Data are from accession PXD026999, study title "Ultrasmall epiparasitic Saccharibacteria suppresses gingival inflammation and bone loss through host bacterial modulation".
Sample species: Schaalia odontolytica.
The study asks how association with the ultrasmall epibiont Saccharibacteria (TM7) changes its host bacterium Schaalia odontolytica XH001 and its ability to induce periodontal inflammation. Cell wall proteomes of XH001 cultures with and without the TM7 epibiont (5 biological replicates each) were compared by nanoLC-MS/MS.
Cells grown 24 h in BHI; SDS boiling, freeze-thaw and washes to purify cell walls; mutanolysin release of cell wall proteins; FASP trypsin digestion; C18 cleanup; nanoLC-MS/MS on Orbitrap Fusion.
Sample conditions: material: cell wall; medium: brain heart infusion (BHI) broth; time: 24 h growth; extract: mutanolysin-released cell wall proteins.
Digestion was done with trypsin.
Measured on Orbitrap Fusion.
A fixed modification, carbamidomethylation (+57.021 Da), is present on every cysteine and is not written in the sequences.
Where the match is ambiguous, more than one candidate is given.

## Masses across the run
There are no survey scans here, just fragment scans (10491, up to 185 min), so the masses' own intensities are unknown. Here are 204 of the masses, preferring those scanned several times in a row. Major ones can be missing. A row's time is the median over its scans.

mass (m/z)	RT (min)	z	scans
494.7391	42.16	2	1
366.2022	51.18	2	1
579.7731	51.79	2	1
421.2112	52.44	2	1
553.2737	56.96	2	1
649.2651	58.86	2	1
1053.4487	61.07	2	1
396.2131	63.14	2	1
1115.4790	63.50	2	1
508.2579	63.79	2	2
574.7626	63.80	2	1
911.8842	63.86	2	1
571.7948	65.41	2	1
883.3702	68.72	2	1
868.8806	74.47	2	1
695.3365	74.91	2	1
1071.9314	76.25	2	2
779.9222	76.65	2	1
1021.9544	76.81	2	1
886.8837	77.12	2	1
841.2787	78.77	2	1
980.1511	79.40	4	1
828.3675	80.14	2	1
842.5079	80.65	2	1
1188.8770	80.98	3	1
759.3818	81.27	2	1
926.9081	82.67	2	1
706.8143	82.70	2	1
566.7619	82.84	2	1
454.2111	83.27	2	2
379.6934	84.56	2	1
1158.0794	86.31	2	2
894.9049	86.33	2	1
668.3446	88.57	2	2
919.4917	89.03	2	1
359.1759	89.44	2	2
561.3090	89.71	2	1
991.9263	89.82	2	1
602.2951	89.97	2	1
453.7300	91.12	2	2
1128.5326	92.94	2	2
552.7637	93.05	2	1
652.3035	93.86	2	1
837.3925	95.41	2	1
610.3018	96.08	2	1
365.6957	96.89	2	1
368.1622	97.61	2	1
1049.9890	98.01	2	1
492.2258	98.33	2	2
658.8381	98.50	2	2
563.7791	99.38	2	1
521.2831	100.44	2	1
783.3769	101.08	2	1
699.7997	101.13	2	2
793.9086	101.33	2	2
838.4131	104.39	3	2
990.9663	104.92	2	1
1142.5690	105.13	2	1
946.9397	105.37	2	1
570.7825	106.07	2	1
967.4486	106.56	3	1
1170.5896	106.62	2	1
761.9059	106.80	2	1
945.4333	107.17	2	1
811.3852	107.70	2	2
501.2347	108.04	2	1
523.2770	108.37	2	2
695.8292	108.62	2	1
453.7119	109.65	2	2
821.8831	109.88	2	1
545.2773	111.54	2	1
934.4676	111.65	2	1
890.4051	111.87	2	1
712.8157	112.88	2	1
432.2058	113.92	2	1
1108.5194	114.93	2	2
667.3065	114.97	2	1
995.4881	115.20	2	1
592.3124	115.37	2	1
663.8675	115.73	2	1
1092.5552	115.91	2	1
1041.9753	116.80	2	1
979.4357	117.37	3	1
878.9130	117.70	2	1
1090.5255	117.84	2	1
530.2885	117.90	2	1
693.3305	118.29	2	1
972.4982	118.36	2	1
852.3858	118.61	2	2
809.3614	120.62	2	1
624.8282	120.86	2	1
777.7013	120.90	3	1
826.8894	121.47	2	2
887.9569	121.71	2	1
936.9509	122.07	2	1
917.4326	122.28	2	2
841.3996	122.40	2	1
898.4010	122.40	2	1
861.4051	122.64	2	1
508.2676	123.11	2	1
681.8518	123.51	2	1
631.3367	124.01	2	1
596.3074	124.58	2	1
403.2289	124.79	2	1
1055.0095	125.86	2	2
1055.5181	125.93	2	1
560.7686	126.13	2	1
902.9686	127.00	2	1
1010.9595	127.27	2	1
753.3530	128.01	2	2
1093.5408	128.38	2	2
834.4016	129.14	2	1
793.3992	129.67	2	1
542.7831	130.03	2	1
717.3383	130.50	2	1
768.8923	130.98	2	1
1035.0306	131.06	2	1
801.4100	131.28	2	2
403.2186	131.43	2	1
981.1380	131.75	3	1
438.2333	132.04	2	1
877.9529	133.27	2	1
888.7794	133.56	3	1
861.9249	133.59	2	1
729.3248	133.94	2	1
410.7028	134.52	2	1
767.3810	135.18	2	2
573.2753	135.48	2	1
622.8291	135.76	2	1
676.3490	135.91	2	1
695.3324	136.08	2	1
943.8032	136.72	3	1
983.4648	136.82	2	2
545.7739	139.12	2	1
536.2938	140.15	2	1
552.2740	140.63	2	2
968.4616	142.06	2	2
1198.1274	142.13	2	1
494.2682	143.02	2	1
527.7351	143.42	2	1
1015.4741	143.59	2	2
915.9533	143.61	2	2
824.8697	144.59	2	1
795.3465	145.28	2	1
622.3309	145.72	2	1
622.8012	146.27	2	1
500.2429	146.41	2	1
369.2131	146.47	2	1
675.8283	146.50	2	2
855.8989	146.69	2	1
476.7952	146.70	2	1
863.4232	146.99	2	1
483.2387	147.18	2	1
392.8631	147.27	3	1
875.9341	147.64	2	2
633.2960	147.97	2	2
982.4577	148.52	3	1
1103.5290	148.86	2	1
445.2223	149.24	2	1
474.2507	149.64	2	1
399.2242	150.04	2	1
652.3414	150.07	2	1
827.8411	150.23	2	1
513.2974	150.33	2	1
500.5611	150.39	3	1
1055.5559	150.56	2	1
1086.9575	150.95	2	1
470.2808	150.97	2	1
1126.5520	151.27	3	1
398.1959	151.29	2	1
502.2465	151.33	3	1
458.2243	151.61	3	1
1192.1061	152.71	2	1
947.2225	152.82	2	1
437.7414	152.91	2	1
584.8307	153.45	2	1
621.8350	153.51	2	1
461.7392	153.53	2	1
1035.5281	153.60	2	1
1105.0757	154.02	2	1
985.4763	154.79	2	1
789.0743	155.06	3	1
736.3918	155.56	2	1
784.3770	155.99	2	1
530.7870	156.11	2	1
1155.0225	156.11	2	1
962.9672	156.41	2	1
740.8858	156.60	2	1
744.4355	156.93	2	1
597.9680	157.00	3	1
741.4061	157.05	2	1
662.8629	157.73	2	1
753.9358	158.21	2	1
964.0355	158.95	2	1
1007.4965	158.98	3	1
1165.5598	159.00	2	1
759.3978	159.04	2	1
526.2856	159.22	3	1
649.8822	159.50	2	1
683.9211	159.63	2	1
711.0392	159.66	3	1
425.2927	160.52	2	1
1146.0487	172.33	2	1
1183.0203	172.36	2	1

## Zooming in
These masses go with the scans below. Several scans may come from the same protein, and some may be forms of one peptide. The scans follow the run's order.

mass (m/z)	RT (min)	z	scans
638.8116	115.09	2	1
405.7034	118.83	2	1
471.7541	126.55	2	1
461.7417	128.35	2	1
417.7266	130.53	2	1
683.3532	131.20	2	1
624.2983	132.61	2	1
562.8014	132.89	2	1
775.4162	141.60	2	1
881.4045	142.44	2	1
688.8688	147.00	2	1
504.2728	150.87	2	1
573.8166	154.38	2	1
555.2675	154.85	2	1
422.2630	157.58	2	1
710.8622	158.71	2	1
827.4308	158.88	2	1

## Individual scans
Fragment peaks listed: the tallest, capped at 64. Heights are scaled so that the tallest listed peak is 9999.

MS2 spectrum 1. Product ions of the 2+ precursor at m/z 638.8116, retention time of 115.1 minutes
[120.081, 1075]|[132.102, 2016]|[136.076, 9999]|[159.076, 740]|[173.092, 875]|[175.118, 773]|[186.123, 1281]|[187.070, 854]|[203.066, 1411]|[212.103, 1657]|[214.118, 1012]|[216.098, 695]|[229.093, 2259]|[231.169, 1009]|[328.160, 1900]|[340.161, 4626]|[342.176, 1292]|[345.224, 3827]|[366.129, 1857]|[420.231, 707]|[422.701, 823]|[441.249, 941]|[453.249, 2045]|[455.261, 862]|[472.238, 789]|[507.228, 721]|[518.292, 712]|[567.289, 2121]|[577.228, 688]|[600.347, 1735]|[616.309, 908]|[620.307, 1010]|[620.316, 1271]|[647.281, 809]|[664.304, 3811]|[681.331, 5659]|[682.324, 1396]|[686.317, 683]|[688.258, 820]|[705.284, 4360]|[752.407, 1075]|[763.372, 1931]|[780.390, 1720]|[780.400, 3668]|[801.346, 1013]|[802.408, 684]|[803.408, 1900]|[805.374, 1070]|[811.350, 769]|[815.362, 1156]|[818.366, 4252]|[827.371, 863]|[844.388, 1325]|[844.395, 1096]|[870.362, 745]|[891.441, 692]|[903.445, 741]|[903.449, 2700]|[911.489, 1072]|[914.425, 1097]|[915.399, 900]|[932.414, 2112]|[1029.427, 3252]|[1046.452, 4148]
Candidate peptides:
- SDYPNQINNVL, probability 0.99
Source protein: Malate dehydrogenase (APY09_09990, A0A0V8RQA1)
Fragment assignments:
[120.081, 1075] [?]|[132.102, 2016] [y1]|[136.076, 9999] [imm. Y]|[159.076, 740] [?]|[173.092, 875] [?]|[175.118, 773] [?]|[186.123, 1281] [?]|[187.070, 854] [?]|[203.066, 1411] [b2]|[212.103, 1657] [?]|[214.118, 1012] [?]|[216.098, 695] [?]|[229.093, 2259] [?]|[231.169, 1009] [y2]|[328.160, 1900] [NNV internal]|[340.161, 4626] [PNQ internal]|[342.176, 1292] [INN internal]|[345.224, 3827] [?]|[366.129, 1857] [b3]|[420.231, 707] [?]|[422.701, 823] [?]|[441.249, 941] [?]|[453.249, 2045] [?]|[455.261, 862] [?]|[472.238, 789] [?]|[507.228, 721] [?]|[518.292, 712] [?]|[567.289, 2121] [PNQIN internal]|[577.228, 688] [b5]|[600.347, 1735] [?]|[616.309, 908] [?]|[620.307, 1010] [?]|[620.316, 1271] [?]|[647.281, 809] [?]|[664.304, 3811] [?]|[681.331, 5659] [PNQINN internal]|[682.324, 1396] [?]|[686.317, 683] [?]|[688.258, 820] [b6-NH3]|[705.284, 4360] [b6]|[752.407, 1075] [?]|[763.372, 1931] [?]|[780.390, 1720] [?]|[780.400, 3668] [?]|[801.346, 1013] [b7-NH3]|[802.408, 684] [?]|[803.408, 1900] [?]|[805.374, 1070] [?]|[811.350, 769] [?]|[815.362, 1156] [?]|[818.366, 4252] [b7]|[827.371, 863] [?]|[844.388, 1325] [?]|[844.395, 1096] [?]|[870.362, 745] [?]|[891.441, 692] [?]|[903.445, 741] [?]|[903.449, 2700] [?]|[911.489, 1072] [y8]|[914.425, 1097] [?]|[915.399, 900] [?]|[932.414, 2112] [b8]|[1029.427, 3252] [b9-NH3]|[1046.452, 4148] [b9]

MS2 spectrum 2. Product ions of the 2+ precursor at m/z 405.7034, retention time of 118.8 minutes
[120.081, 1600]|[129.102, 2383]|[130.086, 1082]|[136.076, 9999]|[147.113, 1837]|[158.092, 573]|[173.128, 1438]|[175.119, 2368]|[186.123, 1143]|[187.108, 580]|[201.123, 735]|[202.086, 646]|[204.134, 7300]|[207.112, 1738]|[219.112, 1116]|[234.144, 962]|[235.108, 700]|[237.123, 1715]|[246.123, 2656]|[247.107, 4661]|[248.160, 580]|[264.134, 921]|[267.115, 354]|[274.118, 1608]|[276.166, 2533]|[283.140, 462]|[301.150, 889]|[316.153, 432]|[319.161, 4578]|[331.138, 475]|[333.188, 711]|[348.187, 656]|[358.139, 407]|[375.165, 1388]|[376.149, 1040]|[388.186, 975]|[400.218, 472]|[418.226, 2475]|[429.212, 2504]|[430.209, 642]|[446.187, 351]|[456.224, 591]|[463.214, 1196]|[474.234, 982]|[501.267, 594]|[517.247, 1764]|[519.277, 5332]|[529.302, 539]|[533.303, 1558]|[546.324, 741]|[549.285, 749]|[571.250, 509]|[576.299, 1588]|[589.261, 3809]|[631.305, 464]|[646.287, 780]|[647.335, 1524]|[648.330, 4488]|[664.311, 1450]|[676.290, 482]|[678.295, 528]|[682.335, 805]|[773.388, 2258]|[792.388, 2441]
Candidate peptides:
- YAIDNSK, probability 0.98
Source protein: dTDP-glucose 4,6-dehydratase (rfbB, A0A857A7E6)
Fragment assignments:
[120.081, 1600] [?]|[129.102, 2383] [y1-H2O]|[130.086, 1082] [y1-NH3]|[136.076, 9999] [imm. Y]|[147.113, 1837] [y1]|[158.092, 573] [?]|[173.128, 1438] [?]|[175.119, 2368] [?]|[186.123, 1143] [?]|[187.108, 580] [?]|[201.123, 735] [?]|[202.086, 646] [?]|[204.134, 7300] [?]|[207.112, 1738] [a2]|[219.112, 1116] [?]|[234.144, 962] [y2]|[235.108, 700] [b2]|[237.123, 1715] [?]|[246.123, 2656] [?]|[247.107, 4661] [?]|[248.160, 580] [?]|[264.134, 921] [?]|[267.115, 354] [?]|[274.118, 1608] [?]|[276.166, 2533] [?]|[283.140, 462] [?]|[301.150, 889] [?]|[316.153, 432] [?]|[319.161, 4578] [?]|[331.138, 475] [?]|[333.188, 711] [?]|[348.187, 656] [b3]|[358.139, 407] [?]|[375.165, 1388] [?]|[376.149, 1040] [?]|[388.186, 975] [?]|[400.218, 472] [?]|[418.226, 2475] [?]|[429.212, 2504] [?]|[430.209, 642] [?]|[446.187, 351] [y4-NH3]|[456.224, 591] [?]|[463.214, 1196] [b4]|[474.234, 982] [?]|[501.267, 594] [?]|[517.247, 1764] [?]|[519.277, 5332] [?]|[529.302, 539] [?]|[533.303, 1558] [?]|[546.324, 741] [?]|[549.285, 749] [?]|[571.250, 509] [?]|[576.299, 1588] [y5]|[589.261, 3809] [?]|[631.305, 464] [?]|[646.287, 780] [b6-H2O]|[647.335, 1524] [y6]|[648.330, 4488] [?]|[664.311, 1450] [?]|[676.290, 482] [?]|[678.295, 528] [?]|[682.335, 805] [?]|[773.388, 2258] [?]|[792.388, 2441] [?]

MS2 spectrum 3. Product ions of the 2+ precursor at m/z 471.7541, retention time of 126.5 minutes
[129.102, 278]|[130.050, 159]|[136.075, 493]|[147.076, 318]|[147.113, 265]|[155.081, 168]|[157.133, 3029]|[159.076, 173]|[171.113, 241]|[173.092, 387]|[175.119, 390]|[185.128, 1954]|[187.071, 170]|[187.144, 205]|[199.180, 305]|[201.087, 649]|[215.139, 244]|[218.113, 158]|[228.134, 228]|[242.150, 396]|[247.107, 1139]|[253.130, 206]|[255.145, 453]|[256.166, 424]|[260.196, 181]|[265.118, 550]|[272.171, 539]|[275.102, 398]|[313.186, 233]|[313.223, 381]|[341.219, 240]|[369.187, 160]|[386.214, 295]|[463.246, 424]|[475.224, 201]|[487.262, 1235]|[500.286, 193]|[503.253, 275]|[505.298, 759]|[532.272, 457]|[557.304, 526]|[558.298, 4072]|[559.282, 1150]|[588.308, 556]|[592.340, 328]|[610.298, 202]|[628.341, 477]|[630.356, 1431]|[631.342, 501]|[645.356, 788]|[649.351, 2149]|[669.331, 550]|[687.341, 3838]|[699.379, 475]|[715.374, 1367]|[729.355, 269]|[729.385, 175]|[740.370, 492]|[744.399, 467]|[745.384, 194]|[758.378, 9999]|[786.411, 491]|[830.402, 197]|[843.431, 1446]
Candidate peptides:
- ALAEATNPR, probability 0.99
Source protein: Malate dehydrogenase (APY09_09990, A0A0V8RQA1)
Fragment assignments:
[129.102, 278] [?]|[130.050, 159] [?]|[136.075, 493] [?]|[147.076, 318] [?]|[147.113, 265] [?]|[155.081, 168] [AT-H2O internal]|[157.133, 3029] [a2]|[159.076, 173] [?]|[171.113, 241] [?]|[173.092, 387] [AT internal]|[175.119, 390] [y1]|[185.128, 1954] [b2]|[187.071, 170] [?]|[187.144, 205] [?]|[199.180, 305] [?]|[201.087, 649] [AE internal]|[215.139, 244] [?]|[218.113, 158] [?]|[228.134, 228] [?]|[242.150, 396] [?]|[247.107, 1139] [?]|[253.130, 206] [?]|[255.145, 453] [y2-NH3]|[256.166, 424] [b3]|[260.196, 181] [?]|[265.118, 550] [?]|[272.171, 539] [y2]|[275.102, 398] [?]|[313.186, 233] [?]|[313.223, 381] [?]|[341.219, 240] [?]|[369.187, 160] [y3-NH3]|[386.214, 295] [y3]|[463.246, 424] [?]|[475.224, 201] [?]|[487.262, 1235] [y4]|[500.286, 193] [?]|[503.253, 275] [?]|[505.298, 759] [?]|[532.272, 457] [?]|[557.304, 526] [?]|[558.298, 4072] [y5]|[559.282, 1150] [?]|[588.308, 556] [?]|[592.340, 328] [?]|[610.298, 202] [?]|[628.341, 477] [?]|[630.356, 1431] [?]|[631.342, 501] [?]|[645.356, 788] [?]|[649.351, 2149] [?]|[669.331, 550] [y6-H2O]|[687.341, 3838] [y6]|[699.379, 475] [?]|[715.374, 1367] [?]|[729.355, 269] [?]|[729.385, 175] [?]|[740.370, 492] [y7-H2O]|[744.399, 467] [?]|[745.384, 194] [?]|[758.378, 9999] [y7]|[786.411, 491] [?]|[830.402, 197] [?]|[843.431, 1446] [?]

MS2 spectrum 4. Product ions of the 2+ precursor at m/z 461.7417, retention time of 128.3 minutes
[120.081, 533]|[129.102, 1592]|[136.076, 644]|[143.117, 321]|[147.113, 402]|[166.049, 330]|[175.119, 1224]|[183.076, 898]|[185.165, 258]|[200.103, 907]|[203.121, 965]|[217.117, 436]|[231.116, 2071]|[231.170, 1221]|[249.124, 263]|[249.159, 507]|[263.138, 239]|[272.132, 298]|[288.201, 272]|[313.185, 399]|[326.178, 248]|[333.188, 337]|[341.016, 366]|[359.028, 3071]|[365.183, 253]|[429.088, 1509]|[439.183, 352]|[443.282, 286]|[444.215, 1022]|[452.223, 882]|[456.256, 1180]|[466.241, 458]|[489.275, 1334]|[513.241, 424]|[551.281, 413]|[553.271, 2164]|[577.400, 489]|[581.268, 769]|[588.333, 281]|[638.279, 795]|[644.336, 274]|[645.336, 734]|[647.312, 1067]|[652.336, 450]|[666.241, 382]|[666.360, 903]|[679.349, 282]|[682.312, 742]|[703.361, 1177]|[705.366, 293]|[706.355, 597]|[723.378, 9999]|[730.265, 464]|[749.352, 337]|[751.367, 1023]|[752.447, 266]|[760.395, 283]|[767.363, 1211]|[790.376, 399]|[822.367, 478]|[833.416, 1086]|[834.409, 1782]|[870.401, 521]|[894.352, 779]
Candidate peptides:
- AQGLTYNR, probability 0.98
Source protein: Large ribosomal subunit protein bL20 (rplT, A0A0V8RR52)
Fragment assignments:
[120.081, 533] [?]|[129.102, 1592] [?]|[136.076, 644] [imm. Y]|[143.117, 321] [?]|[147.113, 402] [?]|[166.049, 330] [?]|[175.119, 1224] [y1]|[183.076, 898] [b2-NH3]|[185.165, 258] [?]|[200.103, 907] [b2]|[203.121, 965] [?]|[217.117, 436] [?]|[231.116, 2071] [?]|[231.170, 1221] [?]|[249.124, 263] [?]|[249.159, 507] [?]|[263.138, 239] [?]|[272.132, 298] [y2-NH3]|[288.201, 272] [?]|[313.185, 399] [?]|[326.178, 248] [?]|[333.188, 337] [?]|[341.016, 366] [?]|[359.028, 3071] [?]|[365.183, 253] [?]|[429.088, 1509] [?]|[439.183, 352] [?]|[443.282, 286] [?]|[444.215, 1022] [?]|[452.223, 882] [y3]|[456.256, 1180] [?]|[466.241, 458] [?]|[489.275, 1334] [?]|[513.241, 424] [?]|[551.281, 413] [?]|[553.271, 2164] [y4]|[577.400, 489] [?]|[581.268, 769] [?]|[588.333, 281] [?]|[638.279, 795] [?]|[644.336, 274] [?]|[645.336, 734] [?]|[647.312, 1067] [?]|[652.336, 450] [?]|[666.241, 382] [?]|[666.360, 903] [y5]|[679.349, 282] [?]|[682.312, 742] [?]|[703.361, 1177] [?]|[705.366, 293] [y6-H2O]|[706.355, 597] [y6-NH3]|[723.378, 9999] [y6]|[730.265, 464] [?]|[749.352, 337] [?]|[751.367, 1023] [?]|[752.447, 266] [?]|[760.395, 283] [?]|[767.363, 1211] [?]|[790.376, 399] [?]|[822.367, 478] [?]|[833.416, 1086] [?]|[834.409, 1782] [y7-NH3]|[870.401, 521] [?]|[894.352, 779] [?]

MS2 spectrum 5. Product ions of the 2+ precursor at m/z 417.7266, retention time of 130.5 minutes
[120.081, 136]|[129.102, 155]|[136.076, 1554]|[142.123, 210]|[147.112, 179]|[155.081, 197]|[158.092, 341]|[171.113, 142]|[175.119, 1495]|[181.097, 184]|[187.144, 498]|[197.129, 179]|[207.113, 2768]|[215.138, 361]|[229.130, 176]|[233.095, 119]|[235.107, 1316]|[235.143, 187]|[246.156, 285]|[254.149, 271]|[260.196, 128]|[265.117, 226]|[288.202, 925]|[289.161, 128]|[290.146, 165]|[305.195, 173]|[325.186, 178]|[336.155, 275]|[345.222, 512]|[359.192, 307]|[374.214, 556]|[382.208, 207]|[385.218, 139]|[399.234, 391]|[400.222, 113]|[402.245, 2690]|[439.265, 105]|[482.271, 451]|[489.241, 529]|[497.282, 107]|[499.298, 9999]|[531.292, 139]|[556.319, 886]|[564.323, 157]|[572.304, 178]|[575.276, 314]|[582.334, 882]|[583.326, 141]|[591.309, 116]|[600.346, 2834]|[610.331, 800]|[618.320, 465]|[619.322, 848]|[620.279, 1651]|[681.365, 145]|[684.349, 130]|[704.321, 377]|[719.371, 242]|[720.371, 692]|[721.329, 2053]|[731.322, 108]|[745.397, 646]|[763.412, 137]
Candidate peptides:
- AYTPGVAR, probability 0.99
Source protein: Malate dehydrogenase (APY09_09990, A0A0V8RQA1)
Fragment assignments:
[120.081, 136] [?]|[129.102, 155] [?]|[136.076, 1554] [imm. Y]|[142.123, 210] [?]|[147.112, 179] [?]|[155.081, 197] [PG internal]|[158.092, 341] [y1-NH3]|[171.113, 142] [VA internal]|[175.119, 1495] [y1]|[181.097, 184] [?]|[187.144, 498] [?]|[197.129, 179] [?]|[207.113, 2768] [a2]|[215.138, 361] [?]|[229.130, 176] [y2-NH3]|[233.095, 119] [?]|[235.107, 1316] [b2]|[235.143, 187] [?]|[246.156, 285] [y2]|[254.149, 271] [PGV internal]|[260.196, 128] [?]|[265.117, 226] [YT internal]|[288.202, 925] [?]|[289.161, 128] [?]|[290.146, 165] [?]|[305.195, 173] [?]|[325.186, 178] [PGVA internal]|[336.155, 275] [b3]|[345.222, 512] [y3]|[359.192, 307] [?]|[374.214, 556] [?]|[382.208, 207] [y7^2+]|[385.218, 139] [y4-NH3]|[399.234, 391] [?]|[400.222, 113] [?]|[402.245, 2690] [y4]|[439.265, 105] [?]|[482.271, 451] [y5-NH3]|[489.241, 529] [?]|[497.282, 107] [?]|[499.298, 9999] [y5]|[531.292, 139] [?]|[556.319, 886] [?]|[564.323, 157] [?]|[572.304, 178] [?]|[575.276, 314] [?]|[582.334, 882] [y6-H2O]|[583.326, 141] [?]|[591.309, 116] [?]|[600.346, 2834] [y6]|[610.331, 800] [?]|[618.320, 465] [?]|[619.322, 848] [?]|[620.279, 1651] [?]|[681.365, 145] [?]|[684.349, 130] [?]|[704.321, 377] [?]|[719.371, 242] [?]|[720.371, 692] [?]|[721.329, 2053] [?]|[731.322, 108] [?]|[745.397, 646] [y7-H2O]|[763.412, 137] [y7]

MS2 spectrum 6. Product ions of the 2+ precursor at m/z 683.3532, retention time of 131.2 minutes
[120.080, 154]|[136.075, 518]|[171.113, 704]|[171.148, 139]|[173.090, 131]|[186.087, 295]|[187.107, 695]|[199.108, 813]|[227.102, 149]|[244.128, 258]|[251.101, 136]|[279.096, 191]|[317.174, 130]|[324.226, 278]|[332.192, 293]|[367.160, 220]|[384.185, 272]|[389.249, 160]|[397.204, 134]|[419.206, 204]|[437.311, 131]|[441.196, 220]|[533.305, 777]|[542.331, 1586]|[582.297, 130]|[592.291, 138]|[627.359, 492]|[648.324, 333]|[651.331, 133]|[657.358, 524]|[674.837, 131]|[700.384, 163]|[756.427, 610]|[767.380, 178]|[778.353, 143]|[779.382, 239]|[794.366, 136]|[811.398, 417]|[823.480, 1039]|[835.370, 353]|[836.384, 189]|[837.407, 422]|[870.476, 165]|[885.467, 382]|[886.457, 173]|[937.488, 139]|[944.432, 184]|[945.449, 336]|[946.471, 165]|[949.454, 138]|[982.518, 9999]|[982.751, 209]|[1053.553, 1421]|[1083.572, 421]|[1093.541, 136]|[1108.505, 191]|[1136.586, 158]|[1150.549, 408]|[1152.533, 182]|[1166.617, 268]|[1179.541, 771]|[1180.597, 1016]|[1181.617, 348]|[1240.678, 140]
Candidate peptides:
- ANPTPEVDPIGAGK, probability 0.99
Source protein: Malate dehydrogenase (APY09_09990, A0A0V8RQA1)
Fragment assignments:
[120.080, 154] [?]|[136.075, 518] [?]|[171.113, 704] [IG internal]|[171.148, 139] [?]|[173.090, 131] [?]|[186.087, 295] [b2]|[187.107, 695] [y2-NH3]|[199.108, 813] [PT internal]|[227.102, 149] [PE internal]|[244.128, 258] [?]|[251.101, 136] [?]|[279.096, 191] [?]|[317.174, 130] [?]|[324.226, 278] [?]|[332.192, 293] [y4]|[367.160, 220] [b4-NH3]|[384.185, 272] [b4]|[389.249, 160] [?]|[397.204, 134] [?]|[419.206, 204] [?]|[437.311, 131] [?]|[441.196, 220] [PEVD internal]|[533.305, 777] [?]|[542.331, 1586] [y6]|[582.297, 130] [y12-NH3^2+]|[592.291, 138] [?]|[627.359, 492] [?]|[648.324, 333] [?]|[651.331, 133] [PEVDPI internal]|[657.358, 524] [y7]|[674.837, 131] [precursor-NH3^2+]|[700.384, 163] [?]|[756.427, 610] [y8]|[767.380, 178] [?]|[778.353, 143] [?]|[779.382, 239] [?]|[794.366, 136] [?]|[811.398, 417] [?]|[823.480, 1039] [?]|[835.370, 353] [?]|[836.384, 189] [?]|[837.407, 422] [?]|[870.476, 165] [?]|[885.467, 382] [y9]|[886.457, 173] [?]|[937.488, 139] [?]|[944.432, 184] [?]|[945.449, 336] [?]|[946.471, 165] [?]|[949.454, 138] [?]|[982.518, 9999] [y10]|[982.751, 209] [?]|[1053.553, 1421] [?]|[1083.572, 421] [y11]|[1093.541, 136] [?]|[1108.505, 191] [?]|[1136.586, 158] [?]|[1150.549, 408] [?]|[1152.533, 182] [?]|[1166.617, 268] [?]|[1179.541, 771] [?]|[1180.597, 1016] [?]|[1181.617, 348] [?]|[1240.678, 140] [?]

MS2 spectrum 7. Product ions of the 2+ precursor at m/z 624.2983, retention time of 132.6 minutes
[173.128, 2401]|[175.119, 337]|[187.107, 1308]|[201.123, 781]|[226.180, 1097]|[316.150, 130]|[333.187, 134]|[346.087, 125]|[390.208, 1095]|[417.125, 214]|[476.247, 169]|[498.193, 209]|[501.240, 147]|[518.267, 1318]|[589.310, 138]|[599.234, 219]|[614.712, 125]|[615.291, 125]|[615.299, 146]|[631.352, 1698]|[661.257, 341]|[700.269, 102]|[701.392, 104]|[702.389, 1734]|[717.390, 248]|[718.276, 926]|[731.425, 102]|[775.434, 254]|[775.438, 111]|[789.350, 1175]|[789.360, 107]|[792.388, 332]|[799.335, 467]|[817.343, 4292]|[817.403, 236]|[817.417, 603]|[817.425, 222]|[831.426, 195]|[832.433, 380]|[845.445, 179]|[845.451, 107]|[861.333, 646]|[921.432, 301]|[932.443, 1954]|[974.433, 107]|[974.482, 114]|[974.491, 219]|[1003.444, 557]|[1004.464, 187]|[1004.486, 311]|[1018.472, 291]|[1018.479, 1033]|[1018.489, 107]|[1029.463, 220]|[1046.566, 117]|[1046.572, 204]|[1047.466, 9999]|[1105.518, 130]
Candidate peptides:
- SIDDDALQGSAR, probability 0.99
Source protein: DNA-binding protein (APY09_04275, A0A0V8S024)
Fragment assignments:
[173.128, 2401] [a2]|[175.119, 337] [y1]|[187.107, 1308] [?]|[201.123, 781] [b2]|[226.180, 1097] [?]|[316.150, 130] [b3]|[333.187, 134] [y3]|[346.087, 125] [DDD internal]|[390.208, 1095] [y4]|[417.125, 214] [DDDA internal]|[476.247, 169] [?]|[498.193, 209] [?]|[501.240, 147] [y5-NH3]|[518.267, 1318] [y5]|[589.310, 138] [?]|[599.234, 219] [b6-H2O]|[614.712, 125] [?]|[615.291, 125] [precursor-H2O^2+]|[615.299, 146] [?]|[631.352, 1698] [y6]|[661.257, 341] [?]|[700.269, 102] [?]|[701.392, 104] [?]|[702.389, 1734] [y7]|[717.390, 248] [?]|[718.276, 926] [?]|[731.425, 102] [?]|[775.434, 254] [?]|[775.438, 111] [?]|[789.350, 1175] [?]|[789.360, 107] [?]|[792.388, 332] [?]|[799.335, 467] [?]|[817.343, 4292] [?]|[817.403, 236] [?]|[817.417, 603] [y8]|[817.425, 222] [?]|[831.426, 195] [?]|[832.433, 380] [?]|[845.445, 179] [?]|[845.451, 107] [?]|[861.333, 646] [?]|[921.432, 301] [?]|[932.443, 1954] [y9]|[974.433, 107] [?]|[974.482, 114] [?]|[974.491, 219] [?]|[1003.444, 557] [?]|[1004.464, 187] [?]|[1004.486, 311] [?]|[1018.472, 291] [?]|[1018.479, 1033] [?]|[1018.489, 107] [?]|[1029.463, 220] [y10-H2O]|[1046.566, 117] [?]|[1046.572, 204] [?]|[1047.466, 9999] [y10]|[1105.518, 130] [?]

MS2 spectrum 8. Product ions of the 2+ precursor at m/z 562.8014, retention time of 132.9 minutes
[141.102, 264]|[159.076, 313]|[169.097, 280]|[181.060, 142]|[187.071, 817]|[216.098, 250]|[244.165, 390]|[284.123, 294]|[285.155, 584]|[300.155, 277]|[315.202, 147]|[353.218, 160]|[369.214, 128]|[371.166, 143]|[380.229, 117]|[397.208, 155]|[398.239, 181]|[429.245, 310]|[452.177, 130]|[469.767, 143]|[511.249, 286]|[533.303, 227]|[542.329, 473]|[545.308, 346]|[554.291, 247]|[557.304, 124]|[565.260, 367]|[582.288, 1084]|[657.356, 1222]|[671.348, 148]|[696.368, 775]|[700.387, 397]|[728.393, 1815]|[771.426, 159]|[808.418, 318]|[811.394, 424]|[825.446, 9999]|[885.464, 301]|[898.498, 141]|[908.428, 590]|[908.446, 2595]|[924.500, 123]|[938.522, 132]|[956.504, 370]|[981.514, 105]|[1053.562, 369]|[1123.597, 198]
Candidate peptides:
- DALPADINAPK, probability 0.99
Source protein: Large ribosomal subunit protein bL20 (rplT, A0A0V8RR52)
Fragment assignments:
[141.102, 264] [PA-CO internal]|[159.076, 313] [a2]|[169.097, 280] [PA internal]|[181.060, 142] [?]|[187.071, 817] [b2]|[216.098, 250] [?]|[244.165, 390] [y2]|[284.123, 294] [PAD internal]|[285.155, 584] [?]|[300.155, 277] [b3]|[315.202, 147] [y3]|[353.218, 160] [ALPA internal]|[369.214, 128] [a4]|[371.166, 143] [?]|[380.229, 117] [?]|[397.208, 155] [b4]|[398.239, 181] [?]|[429.245, 310] [y4]|[452.177, 130] [?]|[469.767, 143] [y9^2+]|[511.249, 286] [PADIN internal]|[533.303, 227] [?]|[542.329, 473] [y5]|[545.308, 346] [?]|[554.291, 247] [precursor-NH3^2+]|[557.304, 124] [?]|[565.260, 367] [b6-H2O]|[582.288, 1084] [PADINA internal]|[657.356, 1222] [y6]|[671.348, 148] [?]|[696.368, 775] [?]|[700.387, 397] [?]|[728.393, 1815] [y7]|[771.426, 159] [?]|[808.418, 318] [y8-NH3]|[811.394, 424] [?]|[825.446, 9999] [y8]|[885.464, 301] [?]|[898.498, 141] [?]|[908.428, 590] [?]|[908.446, 2595] [?]|[924.500, 123] [?]|[938.522, 132] [y9]|[956.504, 370] [?]|[981.514, 105] [?]|[1053.562, 369] [?]|[1123.597, 198] [?]

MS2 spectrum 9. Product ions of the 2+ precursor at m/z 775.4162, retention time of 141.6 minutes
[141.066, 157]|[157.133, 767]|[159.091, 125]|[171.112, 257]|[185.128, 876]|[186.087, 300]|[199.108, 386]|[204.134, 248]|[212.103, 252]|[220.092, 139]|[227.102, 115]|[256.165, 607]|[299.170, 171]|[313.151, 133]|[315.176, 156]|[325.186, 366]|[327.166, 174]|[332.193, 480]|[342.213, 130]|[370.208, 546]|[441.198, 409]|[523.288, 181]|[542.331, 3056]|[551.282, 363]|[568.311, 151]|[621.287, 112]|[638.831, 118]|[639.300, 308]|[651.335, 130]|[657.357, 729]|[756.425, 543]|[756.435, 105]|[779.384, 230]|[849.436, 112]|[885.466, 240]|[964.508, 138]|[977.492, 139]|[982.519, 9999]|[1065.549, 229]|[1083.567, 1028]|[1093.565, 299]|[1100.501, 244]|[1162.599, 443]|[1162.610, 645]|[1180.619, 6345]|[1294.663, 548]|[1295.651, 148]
Relative to scan 6, this peptide measures about 184.13 Da heavier. Recurring here: that scan's y4, y6, y7, y8, y9, y10 and y11. Shifted by that mass: that scan's b2 to 370.208 (b4 here), b4 to 568.311 (b6 here).
Candidate peptides:
- ALANPTPEVDPIGAGK, probability 0.99
Source protein: Malate dehydrogenase (APY09_09990, A0A0V8RQA1)
Fragment assignments:
[141.066, 157] [?]|[157.133, 767] [a2]|[159.091, 125] [?]|[171.112, 257] [IG internal]|[185.128, 876] [b2]|[186.087, 300] [AN internal]|[199.108, 386] [PT internal]|[204.134, 248] [y2]|[212.103, 252] [NP internal]|[220.092, 139] [?]|[227.102, 115] [PE internal]|[256.165, 607] [b3]|[299.170, 171] [LAN internal]|[313.151, 133] [NPT internal]|[315.176, 156] [?]|[325.186, 366] [?]|[327.166, 174] [?]|[332.193, 480] [y4]|[342.213, 130] [a4]|[370.208, 546] [b4]|[441.198, 409] [PEVD internal]|[523.288, 181] [?]|[542.331, 3056] [y6]|[551.282, 363] [b6-NH3]|[568.311, 151] [b6]|[621.287, 112] [?]|[638.831, 118] [y13-H2O^2+]|[639.300, 308] [PTPEVD internal]|[651.335, 130] [PEVDPI internal]|[657.357, 729] [y7]|[756.425, 543] [y8]|[756.435, 105] [?]|[779.384, 230] [?]|[849.436, 112] [?]|[885.466, 240] [y9]|[964.508, 138] [y10-H2O]|[977.492, 139] [?]|[982.519, 9999] [y10]|[1065.549, 229] [y11-H2O]|[1083.567, 1028] [y11]|[1093.565, 299] [?]|[1100.501, 244] [?]|[1162.599, 443] [?]|[1162.610, 645] [y12-H2O]|[1180.619, 6345] [y12]|[1294.663, 548] [y13]|[1295.651, 148] [?]

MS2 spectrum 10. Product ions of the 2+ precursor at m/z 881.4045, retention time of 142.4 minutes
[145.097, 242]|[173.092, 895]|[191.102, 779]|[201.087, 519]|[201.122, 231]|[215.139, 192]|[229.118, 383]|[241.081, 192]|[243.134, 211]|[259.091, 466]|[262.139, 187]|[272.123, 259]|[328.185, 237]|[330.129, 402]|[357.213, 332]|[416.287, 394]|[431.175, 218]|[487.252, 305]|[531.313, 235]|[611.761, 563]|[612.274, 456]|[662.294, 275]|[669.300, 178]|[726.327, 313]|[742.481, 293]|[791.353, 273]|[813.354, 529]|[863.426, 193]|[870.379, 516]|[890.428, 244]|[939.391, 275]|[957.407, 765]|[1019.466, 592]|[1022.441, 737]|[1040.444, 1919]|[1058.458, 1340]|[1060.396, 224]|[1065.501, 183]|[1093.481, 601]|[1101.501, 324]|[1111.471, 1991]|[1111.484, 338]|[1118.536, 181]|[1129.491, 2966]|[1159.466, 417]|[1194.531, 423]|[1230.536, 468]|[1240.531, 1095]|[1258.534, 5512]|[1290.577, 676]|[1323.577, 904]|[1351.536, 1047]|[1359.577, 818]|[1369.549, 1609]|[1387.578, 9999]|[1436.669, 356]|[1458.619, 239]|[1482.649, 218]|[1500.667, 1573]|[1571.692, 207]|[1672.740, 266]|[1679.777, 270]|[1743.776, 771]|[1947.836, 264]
Candidate peptides:
- GVDAQGDVEVEIDSDGR as its M+1 isotope, probability 0.75
- other, probability 0.25
Source protein: DNA-binding protein (APY09_04275, A0A0V8S024), if the peptide is right
Fragment assignments:
[145.097, 242] [?]|[173.092, 895] [?]|[191.102, 779] [?]|[201.087, 519] [?]|[201.122, 231] [?]|[215.139, 192] [?]|[229.118, 383] [?]|[241.081, 192] [?]|[243.134, 211] [?]|[259.091, 466] [?]|[262.139, 187] [?]|[272.123, 259] [b3]|[328.185, 237] [?]|[330.129, 402] [?]|[357.213, 332] [?]|[416.287, 394] [?]|[431.175, 218] [?]|[487.252, 305] [?]|[531.313, 235] [?]|[611.761, 563] [?]|[612.274, 456] [?]|[662.294, 275] [?]|[669.300, 178] [?]|[726.327, 313] [?]|[742.481, 293] [?]|[791.353, 273] [y7]|[813.354, 529] [?]|[863.426, 193] [?]|[870.379, 516] [?]|[890.428, 244] [y8]|[939.391, 275] [?]|[957.407, 765] [?]|[1019.466, 592] [y9]|[1022.441, 737] [?]|[1040.444, 1919] [?]|[1058.458, 1340] [?]|[1060.396, 224] [?]|[1065.501, 183] [?]|[1093.481, 601] [?]|[1101.501, 324] [y10-NH3]|[1111.471, 1991] [?]|[1111.484, 338] [?]|[1118.536, 181] [y10]|[1129.491, 2966] [?]|[1159.466, 417] [?]|[1194.531, 423] [?]|[1230.536, 468] [?]|[1240.531, 1095] [?]|[1258.534, 5512] [?]|[1290.577, 676] [y12]|[1323.577, 904] [?]|[1351.536, 1047] [?]|[1359.577, 818] [?]|[1369.549, 1609] [?]|[1387.578, 9999] [?]|[1436.669, 356] [?]|[1458.619, 239] [?]|[1482.649, 218] [?]|[1500.667, 1573] [?]|[1571.692, 207] [?]|[1672.740, 266] [?]|[1679.777, 270] [?]|[1743.776, 771] [?]|[1947.836, 264] [?]

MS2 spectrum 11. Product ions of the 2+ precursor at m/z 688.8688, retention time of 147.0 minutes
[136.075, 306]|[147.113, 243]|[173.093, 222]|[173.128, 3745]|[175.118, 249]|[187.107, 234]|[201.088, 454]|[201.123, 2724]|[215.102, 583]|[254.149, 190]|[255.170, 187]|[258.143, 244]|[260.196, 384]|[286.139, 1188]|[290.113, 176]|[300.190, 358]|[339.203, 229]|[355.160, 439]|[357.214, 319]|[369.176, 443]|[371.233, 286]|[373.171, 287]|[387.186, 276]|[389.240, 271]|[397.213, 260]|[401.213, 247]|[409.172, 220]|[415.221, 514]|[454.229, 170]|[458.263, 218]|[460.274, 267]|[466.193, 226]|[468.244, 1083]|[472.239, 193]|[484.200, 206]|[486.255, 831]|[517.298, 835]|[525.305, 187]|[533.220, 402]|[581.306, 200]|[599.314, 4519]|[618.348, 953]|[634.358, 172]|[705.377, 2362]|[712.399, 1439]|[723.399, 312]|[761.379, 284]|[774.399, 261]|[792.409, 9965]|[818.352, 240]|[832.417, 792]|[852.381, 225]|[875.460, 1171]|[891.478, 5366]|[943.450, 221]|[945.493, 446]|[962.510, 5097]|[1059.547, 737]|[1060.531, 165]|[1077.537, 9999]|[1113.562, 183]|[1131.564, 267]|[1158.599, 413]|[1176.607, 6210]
Candidate peptides:
- SIVDAVSSTGAEIK, probability 0.99
Source protein: Malate dehydrogenase (APY09_09990, A0A0V8RQA1)
Fragment assignments:
[136.075, 306] [?]|[147.113, 243] [y1]|[173.093, 222] [AE-CO internal]|[173.128, 3745] [a2]|[175.118, 249] [?]|[187.107, 234] [VS internal]|[201.088, 454] [AE internal]|[201.123, 2724] [b2]|[215.102, 583] [VD internal]|[254.149, 190] [?]|[255.170, 187] [?]|[258.143, 244] [AVS internal]|[260.196, 384] [y2]|[286.139, 1188] [VDA internal]|[290.113, 176] [?]|[300.190, 358] [b3]|[339.203, 229] [?]|[355.160, 439] [?]|[357.214, 319] [?]|[369.176, 443] [?]|[371.233, 286] [y3-H2O]|[373.171, 287] [DAVS internal]|[387.186, 276] [?]|[389.240, 271] [y3]|[397.213, 260] [b4-H2O]|[401.213, 247] [?]|[409.172, 220] [?]|[415.221, 514] [b4]|[454.229, 170] [?]|[458.263, 218] [a5]|[460.274, 267] [y4]|[466.193, 226] [?]|[468.244, 1083] [b5-H2O]|[472.239, 193] [?]|[484.200, 206] [?]|[486.255, 831] [b5]|[517.298, 835] [y5]|[525.305, 187] [?]|[533.220, 402] [?]|[581.306, 200] [?]|[599.314, 4519] [?]|[618.348, 953] [y6]|[634.358, 172] [?]|[705.377, 2362] [y7]|[712.399, 1439] [?]|[723.399, 312] [?]|[761.379, 284] [?]|[774.399, 261] [y8-H2O]|[792.409, 9965] [y8]|[818.352, 240] [?]|[832.417, 792] [?]|[852.381, 225] [?]|[875.460, 1171] [?]|[891.478, 5366] [y9]|[943.450, 221] [?]|[945.493, 446] [y10-NH3]|[962.510, 5097] [y10]|[1059.547, 737] [?]|[1060.531, 165] [?]|[1077.537, 9999] [y11]|[1113.562, 183] [?]|[1131.564, 267] [?]|[1158.599, 413] [y12-H2O]|[1176.607, 6210] [y12]

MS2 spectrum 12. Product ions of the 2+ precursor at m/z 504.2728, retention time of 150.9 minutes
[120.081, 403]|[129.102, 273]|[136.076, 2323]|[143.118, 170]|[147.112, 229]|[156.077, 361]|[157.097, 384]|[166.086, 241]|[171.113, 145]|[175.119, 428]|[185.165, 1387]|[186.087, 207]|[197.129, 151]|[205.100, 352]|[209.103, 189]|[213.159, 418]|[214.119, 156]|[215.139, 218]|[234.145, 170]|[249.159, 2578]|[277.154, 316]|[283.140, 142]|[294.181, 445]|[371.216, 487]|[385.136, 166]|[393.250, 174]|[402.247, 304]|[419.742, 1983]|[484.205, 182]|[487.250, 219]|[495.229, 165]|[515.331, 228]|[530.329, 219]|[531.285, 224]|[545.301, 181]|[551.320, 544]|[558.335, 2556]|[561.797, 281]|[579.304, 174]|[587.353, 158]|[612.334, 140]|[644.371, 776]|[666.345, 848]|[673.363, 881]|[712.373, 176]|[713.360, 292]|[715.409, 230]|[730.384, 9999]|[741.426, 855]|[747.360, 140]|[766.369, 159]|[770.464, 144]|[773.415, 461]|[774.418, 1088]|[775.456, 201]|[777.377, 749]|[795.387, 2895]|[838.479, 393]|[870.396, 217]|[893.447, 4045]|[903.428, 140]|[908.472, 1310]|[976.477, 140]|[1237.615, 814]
Candidate peptides:
- LYGDGLNVR as its M+1 isotope, probability 0.99
Source protein: dTDP-glucose 4,6-dehydratase (rfbB, A0A857A7E6)
Fragment assignments:
[120.081, 403] [?]|[129.102, 273] [?]|[136.076, 2323] [imm. Y]|[143.118, 170] [GL-CO internal]|[147.112, 229] [?]|[156.077, 361] [?]|[157.097, 384] [?]|[166.086, 241] [?]|[171.113, 145] [GL internal]|[175.119, 428] [y1]|[185.165, 1387] [?]|[186.087, 207] [?]|[197.129, 151] [?]|[205.100, 352] [?]|[209.103, 189] [?]|[213.159, 418] [?]|[214.119, 156] [NV internal]|[215.139, 218] [?]|[234.145, 170] [?]|[249.159, 2578] [a2]|[277.154, 316] [b2]|[283.140, 142] [?]|[294.181, 445] [?]|[371.216, 487] [?]|[385.136, 166] [?]|[393.250, 174] [?]|[402.247, 304] [?]|[419.742, 1983] [?]|[484.205, 182] [?]|[487.250, 219] [?]|[495.229, 165] [?]|[515.331, 228] [?]|[530.329, 219] [?]|[531.285, 224] [?]|[545.301, 181] [?]|[551.320, 544] [?]|[558.335, 2556] [y5]|[561.797, 281] [?]|[579.304, 174] [?]|[587.353, 158] [?]|[612.334, 140] [?]|[644.371, 776] [?]|[666.345, 848] [?]|[673.363, 881] [y6]|[712.373, 176] [y7-H2O]|[713.360, 292] [y7-NH3]|[715.409, 230] [?]|[730.384, 9999] [y7]|[741.426, 855] [?]|[747.360, 140] [?]|[766.369, 159] [?]|[770.464, 144] [?]|[773.415, 461] [?]|[774.418, 1088] [?]|[775.456, 201] [?]|[777.377, 749] [?]|[795.387, 2895] [?]|[838.479, 393] [?]|[870.396, 217] [?]|[893.447, 4045] [y8]|[903.428, 140] [?]|[908.472, 1310] [?]|[976.477, 140] [?]|[1237.615, 814] [?]

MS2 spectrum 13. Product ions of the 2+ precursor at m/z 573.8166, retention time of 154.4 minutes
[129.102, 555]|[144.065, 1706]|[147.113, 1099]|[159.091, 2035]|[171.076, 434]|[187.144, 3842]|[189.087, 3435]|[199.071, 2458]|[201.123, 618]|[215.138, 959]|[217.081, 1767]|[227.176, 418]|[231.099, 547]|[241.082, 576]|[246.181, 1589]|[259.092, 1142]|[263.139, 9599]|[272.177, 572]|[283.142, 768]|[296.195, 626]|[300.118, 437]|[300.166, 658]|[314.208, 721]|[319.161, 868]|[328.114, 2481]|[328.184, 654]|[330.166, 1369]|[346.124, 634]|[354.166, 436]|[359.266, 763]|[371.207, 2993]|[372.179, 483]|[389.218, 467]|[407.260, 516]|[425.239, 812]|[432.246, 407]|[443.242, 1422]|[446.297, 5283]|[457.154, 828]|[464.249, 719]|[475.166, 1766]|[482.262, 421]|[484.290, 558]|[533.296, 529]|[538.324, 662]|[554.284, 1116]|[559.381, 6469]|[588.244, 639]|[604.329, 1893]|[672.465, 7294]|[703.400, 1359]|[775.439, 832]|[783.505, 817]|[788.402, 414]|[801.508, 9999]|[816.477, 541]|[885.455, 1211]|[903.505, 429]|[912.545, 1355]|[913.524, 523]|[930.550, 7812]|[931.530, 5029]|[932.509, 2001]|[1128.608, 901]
Candidate peptides:
- DTEEIISIVK, probability 0.99
Source protein: Malate dehydrogenase (APY09_09990, A0A0V8RQA1)
Fragment assignments:
[129.102, 555] [y1-H2O]|[144.065, 1706] [?]|[147.113, 1099] [y1]|[159.091, 2035] [?]|[171.076, 434] [?]|[187.144, 3842] [?]|[189.087, 3435] [a2]|[199.071, 2458] [b2-H2O]|[201.123, 618] [IS internal]|[215.138, 959] [?]|[217.081, 1767] [b2]|[227.176, 418] [II internal]|[231.099, 547] [TE internal]|[241.082, 576] [EE-H2O internal]|[246.181, 1589] [y2]|[259.092, 1142] [EE internal]|[263.139, 9599] [?]|[272.177, 572] [?]|[283.142, 768] [?]|[296.195, 626] [IIS-H2O internal]|[300.118, 437] [?]|[300.166, 658] [?]|[314.208, 721] [IIS internal]|[319.161, 868] [?]|[328.114, 2481] [b3-H2O]|[328.184, 654] [?]|[330.166, 1369] [?]|[346.124, 634] [b3]|[354.166, 436] [EEI-H2O internal]|[359.266, 763] [y3]|[371.207, 2993] [?]|[372.179, 483] [EEI internal]|[389.218, 467] [?]|[407.260, 516] [?]|[425.239, 812] [?]|[432.246, 407] [?]|[443.242, 1422] [?]|[446.297, 5283] [y4]|[457.154, 828] [b4-H2O]|[464.249, 719] [?]|[475.166, 1766] [b4]|[482.262, 421] [?]|[484.290, 558] [?]|[533.296, 529] [?]|[538.324, 662] [?]|[554.284, 1116] [?]|[559.381, 6469] [y5]|[588.244, 639] [b5]|[604.329, 1893] [?]|[672.465, 7294] [y6]|[703.400, 1359] [?]|[775.439, 832] [?]|[783.505, 817] [?]|[788.402, 414] [?]|[801.508, 9999] [y7]|[816.477, 541] [?]|[885.455, 1211] [?]|[903.505, 429] [?]|[912.545, 1355] [y8-H2O]|[913.524, 523] [y8-NH3]|[930.550, 7812] [y8]|[931.530, 5029] [?]|[932.509, 2001] [?]|[1128.608, 901] [?]

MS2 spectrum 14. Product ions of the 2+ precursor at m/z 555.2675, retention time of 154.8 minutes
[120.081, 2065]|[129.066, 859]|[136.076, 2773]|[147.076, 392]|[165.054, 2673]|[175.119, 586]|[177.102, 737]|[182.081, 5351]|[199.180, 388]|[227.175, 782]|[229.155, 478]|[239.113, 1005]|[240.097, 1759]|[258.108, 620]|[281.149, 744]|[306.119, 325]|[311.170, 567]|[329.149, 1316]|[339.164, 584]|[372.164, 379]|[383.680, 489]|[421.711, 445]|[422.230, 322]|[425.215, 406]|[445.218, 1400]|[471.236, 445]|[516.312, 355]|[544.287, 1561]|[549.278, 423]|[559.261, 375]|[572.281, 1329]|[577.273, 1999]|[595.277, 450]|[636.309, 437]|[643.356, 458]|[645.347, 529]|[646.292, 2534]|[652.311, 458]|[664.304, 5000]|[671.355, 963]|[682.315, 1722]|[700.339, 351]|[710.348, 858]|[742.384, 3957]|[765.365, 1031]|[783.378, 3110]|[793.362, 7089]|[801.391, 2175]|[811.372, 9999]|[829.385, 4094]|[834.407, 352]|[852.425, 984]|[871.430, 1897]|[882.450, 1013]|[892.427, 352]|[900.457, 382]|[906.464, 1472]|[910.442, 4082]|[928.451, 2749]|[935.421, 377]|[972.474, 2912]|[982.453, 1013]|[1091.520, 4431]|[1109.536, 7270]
Candidate peptides:
- EQVTHSFVY, probability 0.99
Source protein: Large ribosomal subunit protein bL20 (rplT, A0A0V8RR52)
Fragment assignments:
[120.081, 2065] [imm. F]|[129.066, 859] [?]|[136.076, 2773] [imm. Y]|[147.076, 392] [?]|[165.054, 2673] [?]|[175.119, 586] [?]|[177.102, 737] [?]|[182.081, 5351] [y1]|[199.180, 388] [?]|[227.175, 782] [?]|[229.155, 478] [?]|[239.113, 1005] [TH internal]|[240.097, 1759] [b2-H2O]|[258.108, 620] [b2]|[281.149, 744] [y2]|[306.119, 325] [?]|[311.170, 567] [?]|[329.149, 1316] [?]|[339.164, 584] [b3-H2O]|[372.164, 379] [HSF internal]|[383.680, 489] [?]|[421.711, 445] [?]|[422.230, 322] [?]|[425.215, 406] [VTHS internal]|[445.218, 1400] [?]|[471.236, 445] [HSFV internal]|[516.312, 355] [?]|[544.287, 1561] [?]|[549.278, 423] [?]|[559.261, 375] [?]|[572.281, 1329] [?]|[577.273, 1999] [b5-H2O]|[595.277, 450] [b5]|[636.309, 437] [?]|[643.356, 458] [?]|[645.347, 529] [?]|[646.292, 2534] [?]|[652.311, 458] [y5]|[664.304, 5000] [b6-H2O]|[671.355, 963] [?]|[682.315, 1722] [b6]|[700.339, 351] [?]|[710.348, 858] [?]|[742.384, 3957] [?]|[765.365, 1031] [?]|[783.378, 3110] [?]|[793.362, 7089] [?]|[801.391, 2175] [a7]|[811.372, 9999] [b7-H2O]|[829.385, 4094] [b7]|[834.407, 352] [y7-H2O]|[852.425, 984] [y7]|[871.430, 1897] [?]|[882.450, 1013] [?]|[892.427, 352] [?]|[900.457, 382] [a8]|[906.464, 1472] [?]|[910.442, 4082] [b8-H2O]|[928.451, 2749] [b8]|[935.421, 377] [?]|[972.474, 2912] [?]|[982.453, 1013] [?]|[1091.520, 4431] [?]|[1109.536, 7270] [?]

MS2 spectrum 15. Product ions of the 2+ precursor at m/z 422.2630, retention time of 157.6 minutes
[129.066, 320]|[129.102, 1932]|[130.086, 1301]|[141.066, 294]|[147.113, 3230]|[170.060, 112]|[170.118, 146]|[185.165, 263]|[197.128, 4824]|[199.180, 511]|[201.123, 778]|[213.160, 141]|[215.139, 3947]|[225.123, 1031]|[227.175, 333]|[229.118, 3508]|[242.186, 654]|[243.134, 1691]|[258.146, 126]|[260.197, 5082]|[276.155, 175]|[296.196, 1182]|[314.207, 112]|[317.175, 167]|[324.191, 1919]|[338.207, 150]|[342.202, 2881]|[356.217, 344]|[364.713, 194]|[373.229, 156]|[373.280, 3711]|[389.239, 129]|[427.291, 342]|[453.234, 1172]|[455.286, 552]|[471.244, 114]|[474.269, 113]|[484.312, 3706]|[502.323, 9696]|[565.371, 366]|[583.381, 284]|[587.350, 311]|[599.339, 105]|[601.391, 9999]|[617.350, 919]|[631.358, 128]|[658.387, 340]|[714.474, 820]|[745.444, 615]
Candidate peptides:
- ELVEILK, probability 0.99
Source protein: DNA-binding protein (APY09_04275, A0A0V8S024)
Fragment assignments:
[129.066, 320] [?]|[129.102, 1932] [y1-H2O]|[130.086, 1301] [y1-NH3]|[141.066, 294] [?]|[147.113, 3230] [y1]|[170.060, 112] [?]|[170.118, 146] [?]|[185.165, 263] [LV-CO internal]|[197.128, 4824] [?]|[199.180, 511] [IL-CO internal]|[201.123, 778] [VE-CO internal]|[213.160, 141] [LV internal]|[215.139, 3947] [a2]|[225.123, 1031] [b2-H2O]|[227.175, 333] [IL internal]|[229.118, 3508] [VE internal]|[242.186, 654] [y2-H2O]|[243.134, 1691] [b2]|[258.146, 126] [?]|[260.197, 5082] [y2]|[276.155, 175] [?]|[296.196, 1182] [?]|[314.207, 112] [a3]|[317.175, 167] [?]|[324.191, 1919] [b3-H2O]|[338.207, 150] [EIL-H2O internal]|[342.202, 2881] [b3]|[356.217, 344] [EIL internal]|[364.713, 194] [?]|[373.229, 156] [?]|[373.280, 3711] [y3]|[389.239, 129] [?]|[427.291, 342] [?]|[453.234, 1172] [b4-H2O]|[455.286, 552] [LVEI internal]|[471.244, 114] [b4]|[474.269, 113] [?]|[484.312, 3706] [y4-H2O]|[502.323, 9696] [y4]|[565.371, 366] [?]|[583.381, 284] [y5-H2O]|[587.350, 311] [?]|[599.339, 105] [?]|[601.391, 9999] [y5]|[617.350, 919] [?]|[631.358, 128] [?]|[658.387, 340] [?]|[714.474, 820] [y6]|[745.444, 615] [?]

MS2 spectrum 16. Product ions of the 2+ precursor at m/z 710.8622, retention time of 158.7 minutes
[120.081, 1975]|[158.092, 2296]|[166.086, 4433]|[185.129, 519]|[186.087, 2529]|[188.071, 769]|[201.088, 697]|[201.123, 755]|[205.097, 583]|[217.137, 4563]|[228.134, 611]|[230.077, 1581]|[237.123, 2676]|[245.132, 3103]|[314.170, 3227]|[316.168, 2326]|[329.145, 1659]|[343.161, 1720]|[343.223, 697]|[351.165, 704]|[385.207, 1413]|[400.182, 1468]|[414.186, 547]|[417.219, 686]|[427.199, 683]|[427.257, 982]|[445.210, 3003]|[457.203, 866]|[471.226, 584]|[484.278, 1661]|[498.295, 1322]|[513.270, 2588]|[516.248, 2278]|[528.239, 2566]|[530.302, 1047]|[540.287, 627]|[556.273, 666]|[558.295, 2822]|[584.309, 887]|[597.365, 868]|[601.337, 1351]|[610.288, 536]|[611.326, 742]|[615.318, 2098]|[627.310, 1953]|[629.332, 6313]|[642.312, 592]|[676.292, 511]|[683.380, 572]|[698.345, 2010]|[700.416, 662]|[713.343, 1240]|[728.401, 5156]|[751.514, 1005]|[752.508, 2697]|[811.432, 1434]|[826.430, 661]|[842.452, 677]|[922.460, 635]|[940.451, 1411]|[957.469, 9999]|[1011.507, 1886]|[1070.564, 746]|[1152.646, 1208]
Candidate peptides:
- MLAELAVNDINAF, probability 0.99
Source protein: Large ribosomal subunit protein bL20 (rplT, A0A0V8RR52)
Fragment assignments:
[120.081, 1975] [imm. F]|[158.092, 2296] [NA-CO internal]|[166.086, 4433] [y1]|[185.129, 519] [LA internal]|[186.087, 2529] [NA internal]|[188.071, 769] [?]|[201.088, 697] [AE internal]|[201.123, 755] [?]|[205.097, 583] [?]|[217.137, 4563] [a2]|[228.134, 611] [IN internal]|[230.077, 1581] [ND internal]|[237.123, 2676] [y2]|[245.132, 3103] [b2]|[314.170, 3227] [LAE internal]|[316.168, 2326] [b3]|[329.145, 1659] [VND internal]|[343.161, 1720] [NDI internal]|[343.223, 697] [?]|[351.165, 704] [y3]|[385.207, 1413] [AELA internal]|[400.182, 1468] [AVND internal]|[414.186, 547] [?]|[417.219, 686] [a4]|[427.199, 683] [b4-H2O]|[427.257, 982] [LAEL internal]|[445.210, 3003] [b4]|[457.203, 866] [NDIN internal]|[471.226, 584] [?]|[484.278, 1661] [?]|[498.295, 1322] [?]|[513.270, 2588] [?]|[516.248, 2278] [?]|[528.239, 2566] [?]|[530.302, 1047] [a5]|[540.287, 627] [b5-H2O]|[556.273, 666] [?]|[558.295, 2822] [b5]|[584.309, 887] [?]|[597.365, 868] [?]|[601.337, 1351] [a6]|[610.288, 536] [?]|[611.326, 742] [b6-H2O]|[615.318, 2098] [?]|[627.310, 1953] [?]|[629.332, 6313] [b6]|[642.312, 592] [?]|[676.292, 511] [y6-NH3]|[683.380, 572] [?]|[698.345, 2010] [?]|[700.416, 662] [?]|[713.343, 1240] [?]|[728.401, 5156] [b7]|[751.514, 1005] [?]|[752.508, 2697] [?]|[811.432, 1434] [?]|[826.430, 661] [?]|[842.452, 677] [?]|[922.460, 635] [?]|[940.451, 1411] [b9-NH3]|[957.469, 9999] [b9]|[1011.507, 1886] [?]|[1070.564, 746] [?]|[1152.646, 1208] [?]

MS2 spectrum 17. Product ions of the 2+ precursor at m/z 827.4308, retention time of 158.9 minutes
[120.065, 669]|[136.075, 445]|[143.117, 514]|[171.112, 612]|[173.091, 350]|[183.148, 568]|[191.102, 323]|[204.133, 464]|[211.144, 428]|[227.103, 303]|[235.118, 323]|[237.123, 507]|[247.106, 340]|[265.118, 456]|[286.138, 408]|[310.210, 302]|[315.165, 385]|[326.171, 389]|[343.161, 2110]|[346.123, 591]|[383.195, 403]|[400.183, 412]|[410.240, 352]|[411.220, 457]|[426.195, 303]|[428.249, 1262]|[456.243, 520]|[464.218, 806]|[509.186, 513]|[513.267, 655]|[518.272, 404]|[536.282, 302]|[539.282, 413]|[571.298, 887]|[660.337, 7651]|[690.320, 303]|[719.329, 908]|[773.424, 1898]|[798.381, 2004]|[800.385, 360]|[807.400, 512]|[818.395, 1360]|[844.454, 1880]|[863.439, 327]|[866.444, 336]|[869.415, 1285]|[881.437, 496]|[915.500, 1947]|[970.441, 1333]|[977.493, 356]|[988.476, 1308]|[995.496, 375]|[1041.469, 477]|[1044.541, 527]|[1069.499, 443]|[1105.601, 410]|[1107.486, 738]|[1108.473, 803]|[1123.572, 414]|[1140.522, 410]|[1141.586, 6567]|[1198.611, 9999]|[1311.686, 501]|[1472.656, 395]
Candidate peptides:
- GLGDIGPEAALPVMEGK, probability 0.99
Source protein: Malate dehydrogenase (APY09_09990, A0A0V8RQA1)
Fragment assignments:
[120.065, 669] [?]|[136.075, 445] [?]|[143.117, 514] [a2]|[171.112, 612] [b2]|[173.091, 350] [?]|[183.148, 568] [LP-CO internal]|[191.102, 323] [?]|[204.133, 464] [y2]|[211.144, 428] [LP internal]|[227.103, 303] [PE internal]|[235.118, 323] [?]|[237.123, 507] [?]|[247.106, 340] [?]|[265.118, 456] [?]|[286.138, 408] [LGD internal]|[310.210, 302] [LPV internal]|[315.165, 385] [y3-H2O]|[326.171, 389] [?]|[343.161, 2110] [b4]|[346.123, 591] [?]|[383.195, 403] [?]|[400.183, 412] [?]|[410.240, 352] [?]|[411.220, 457] [?]|[426.195, 303] [?]|[428.249, 1262] [a5]|[456.243, 520] [b5]|[464.218, 806] [y4]|[509.186, 513] [?]|[513.267, 655] [b6]|[518.272, 404] [?]|[536.282, 302] [?]|[539.282, 413] [?]|[571.298, 887] [y11^2+]|[660.337, 7651] [y6]|[690.320, 303] [?]|[719.329, 908] [?]|[773.424, 1898] [y7]|[798.381, 2004] [?]|[800.385, 360] [?]|[807.400, 512] [?]|[818.395, 1360] [?]|[844.454, 1880] [y8]|[863.439, 327] [b10-H2O]|[866.444, 336] [?]|[869.415, 1285] [?]|[881.437, 496] [b10]|[915.500, 1947] [y9]|[970.441, 1333] [?]|[977.493, 356] [?]|[988.476, 1308] [?]|[995.496, 375] [?]|[1041.469, 477] [?]|[1044.541, 527] [y10]|[1069.499, 443] [?]|[1105.601, 410] [?]|[1107.486, 738] [?]|[1108.473, 803] [?]|[1123.572, 414] [y11-H2O]|[1140.522, 410] [?]|[1141.586, 6567] [y11]|[1198.611, 9999] [y12]|[1311.686, 501] [y13]|[1472.656, 395] [?]

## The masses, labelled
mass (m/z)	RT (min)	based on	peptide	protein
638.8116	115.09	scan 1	SDYPNQINNVL	Malate dehydrogenase (A0A0V8RQA1)
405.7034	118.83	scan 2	YAIDNSK	rfbB
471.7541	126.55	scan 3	ALAEATNPR	Malate dehydrogenase (A0A0V8RQA1)
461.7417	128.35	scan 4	AQGLTYNR	rplT
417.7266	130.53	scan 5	AYTPGVAR	Malate dehydrogenase (A0A0V8RQA1)
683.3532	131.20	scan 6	ANPTPEVDPIGAGK	Malate dehydrogenase (A0A0V8RQA1)
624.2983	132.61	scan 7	SIDDDALQGSAR	DNA-binding protein (A0A0V8S024)
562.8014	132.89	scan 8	DALPADINAPK	rplT
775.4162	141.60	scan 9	ALANPTPEVDPIGAGK	Malate dehydrogenase (A0A0V8RQA1)
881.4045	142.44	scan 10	GVDAQGDVEVEIDSDGR as its M+1 isotope (uncertain)	DNA-binding protein (A0A0V8S024), if the peptide is right
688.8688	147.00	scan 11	SIVDAVSSTGAEIK	Malate dehydrogenase (A0A0V8RQA1)
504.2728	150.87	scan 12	LYGDGLNVR as its M+1 isotope	rfbB
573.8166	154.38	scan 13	DTEEIISIVK	Malate dehydrogenase (A0A0V8RQA1)
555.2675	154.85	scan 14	EQVTHSFVY	rplT
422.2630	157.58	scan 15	ELVEILK	DNA-binding protein (A0A0V8S024)
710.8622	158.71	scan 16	MLAELAVNDINAF	rplT
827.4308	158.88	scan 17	GLGDIGPEAALPVMEGK	Malate dehydrogenase (A0A0V8RQA1)

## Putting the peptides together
- Scans 1, 3, 5, 6, 9, 11, 13 and 17: 8 peptides of Malate dehydrogenase (APY09_09990, A0A0V8RQA1). These scans cover residues 24-37, 111-118, 151-167, 188-197, 310-318, 359-374 and 384-394 of its 475 residues.
- Scans 2 and 12: 2 peptides of dTDP-glucose 4,6-dehydratase (rfbB, A0A857A7E6). These scans cover residues 207-215 and 281-287 of its 335 residues.
- Scans 4, 8, 14 and 16: 4 peptides of Large ribosomal subunit protein bL20 (rplT, A0A0V8RR52). These scans cover residues 37-45, 71-78, 94-106 and 115-125 of its 126 residues.
- Scans 7 and 15: 2 peptides of DNA-binding protein (APY09_04275, A0A0V8S024). These scans cover residues 32-38 and 65-76 of its 131 residues. Scan 10 may belong here too.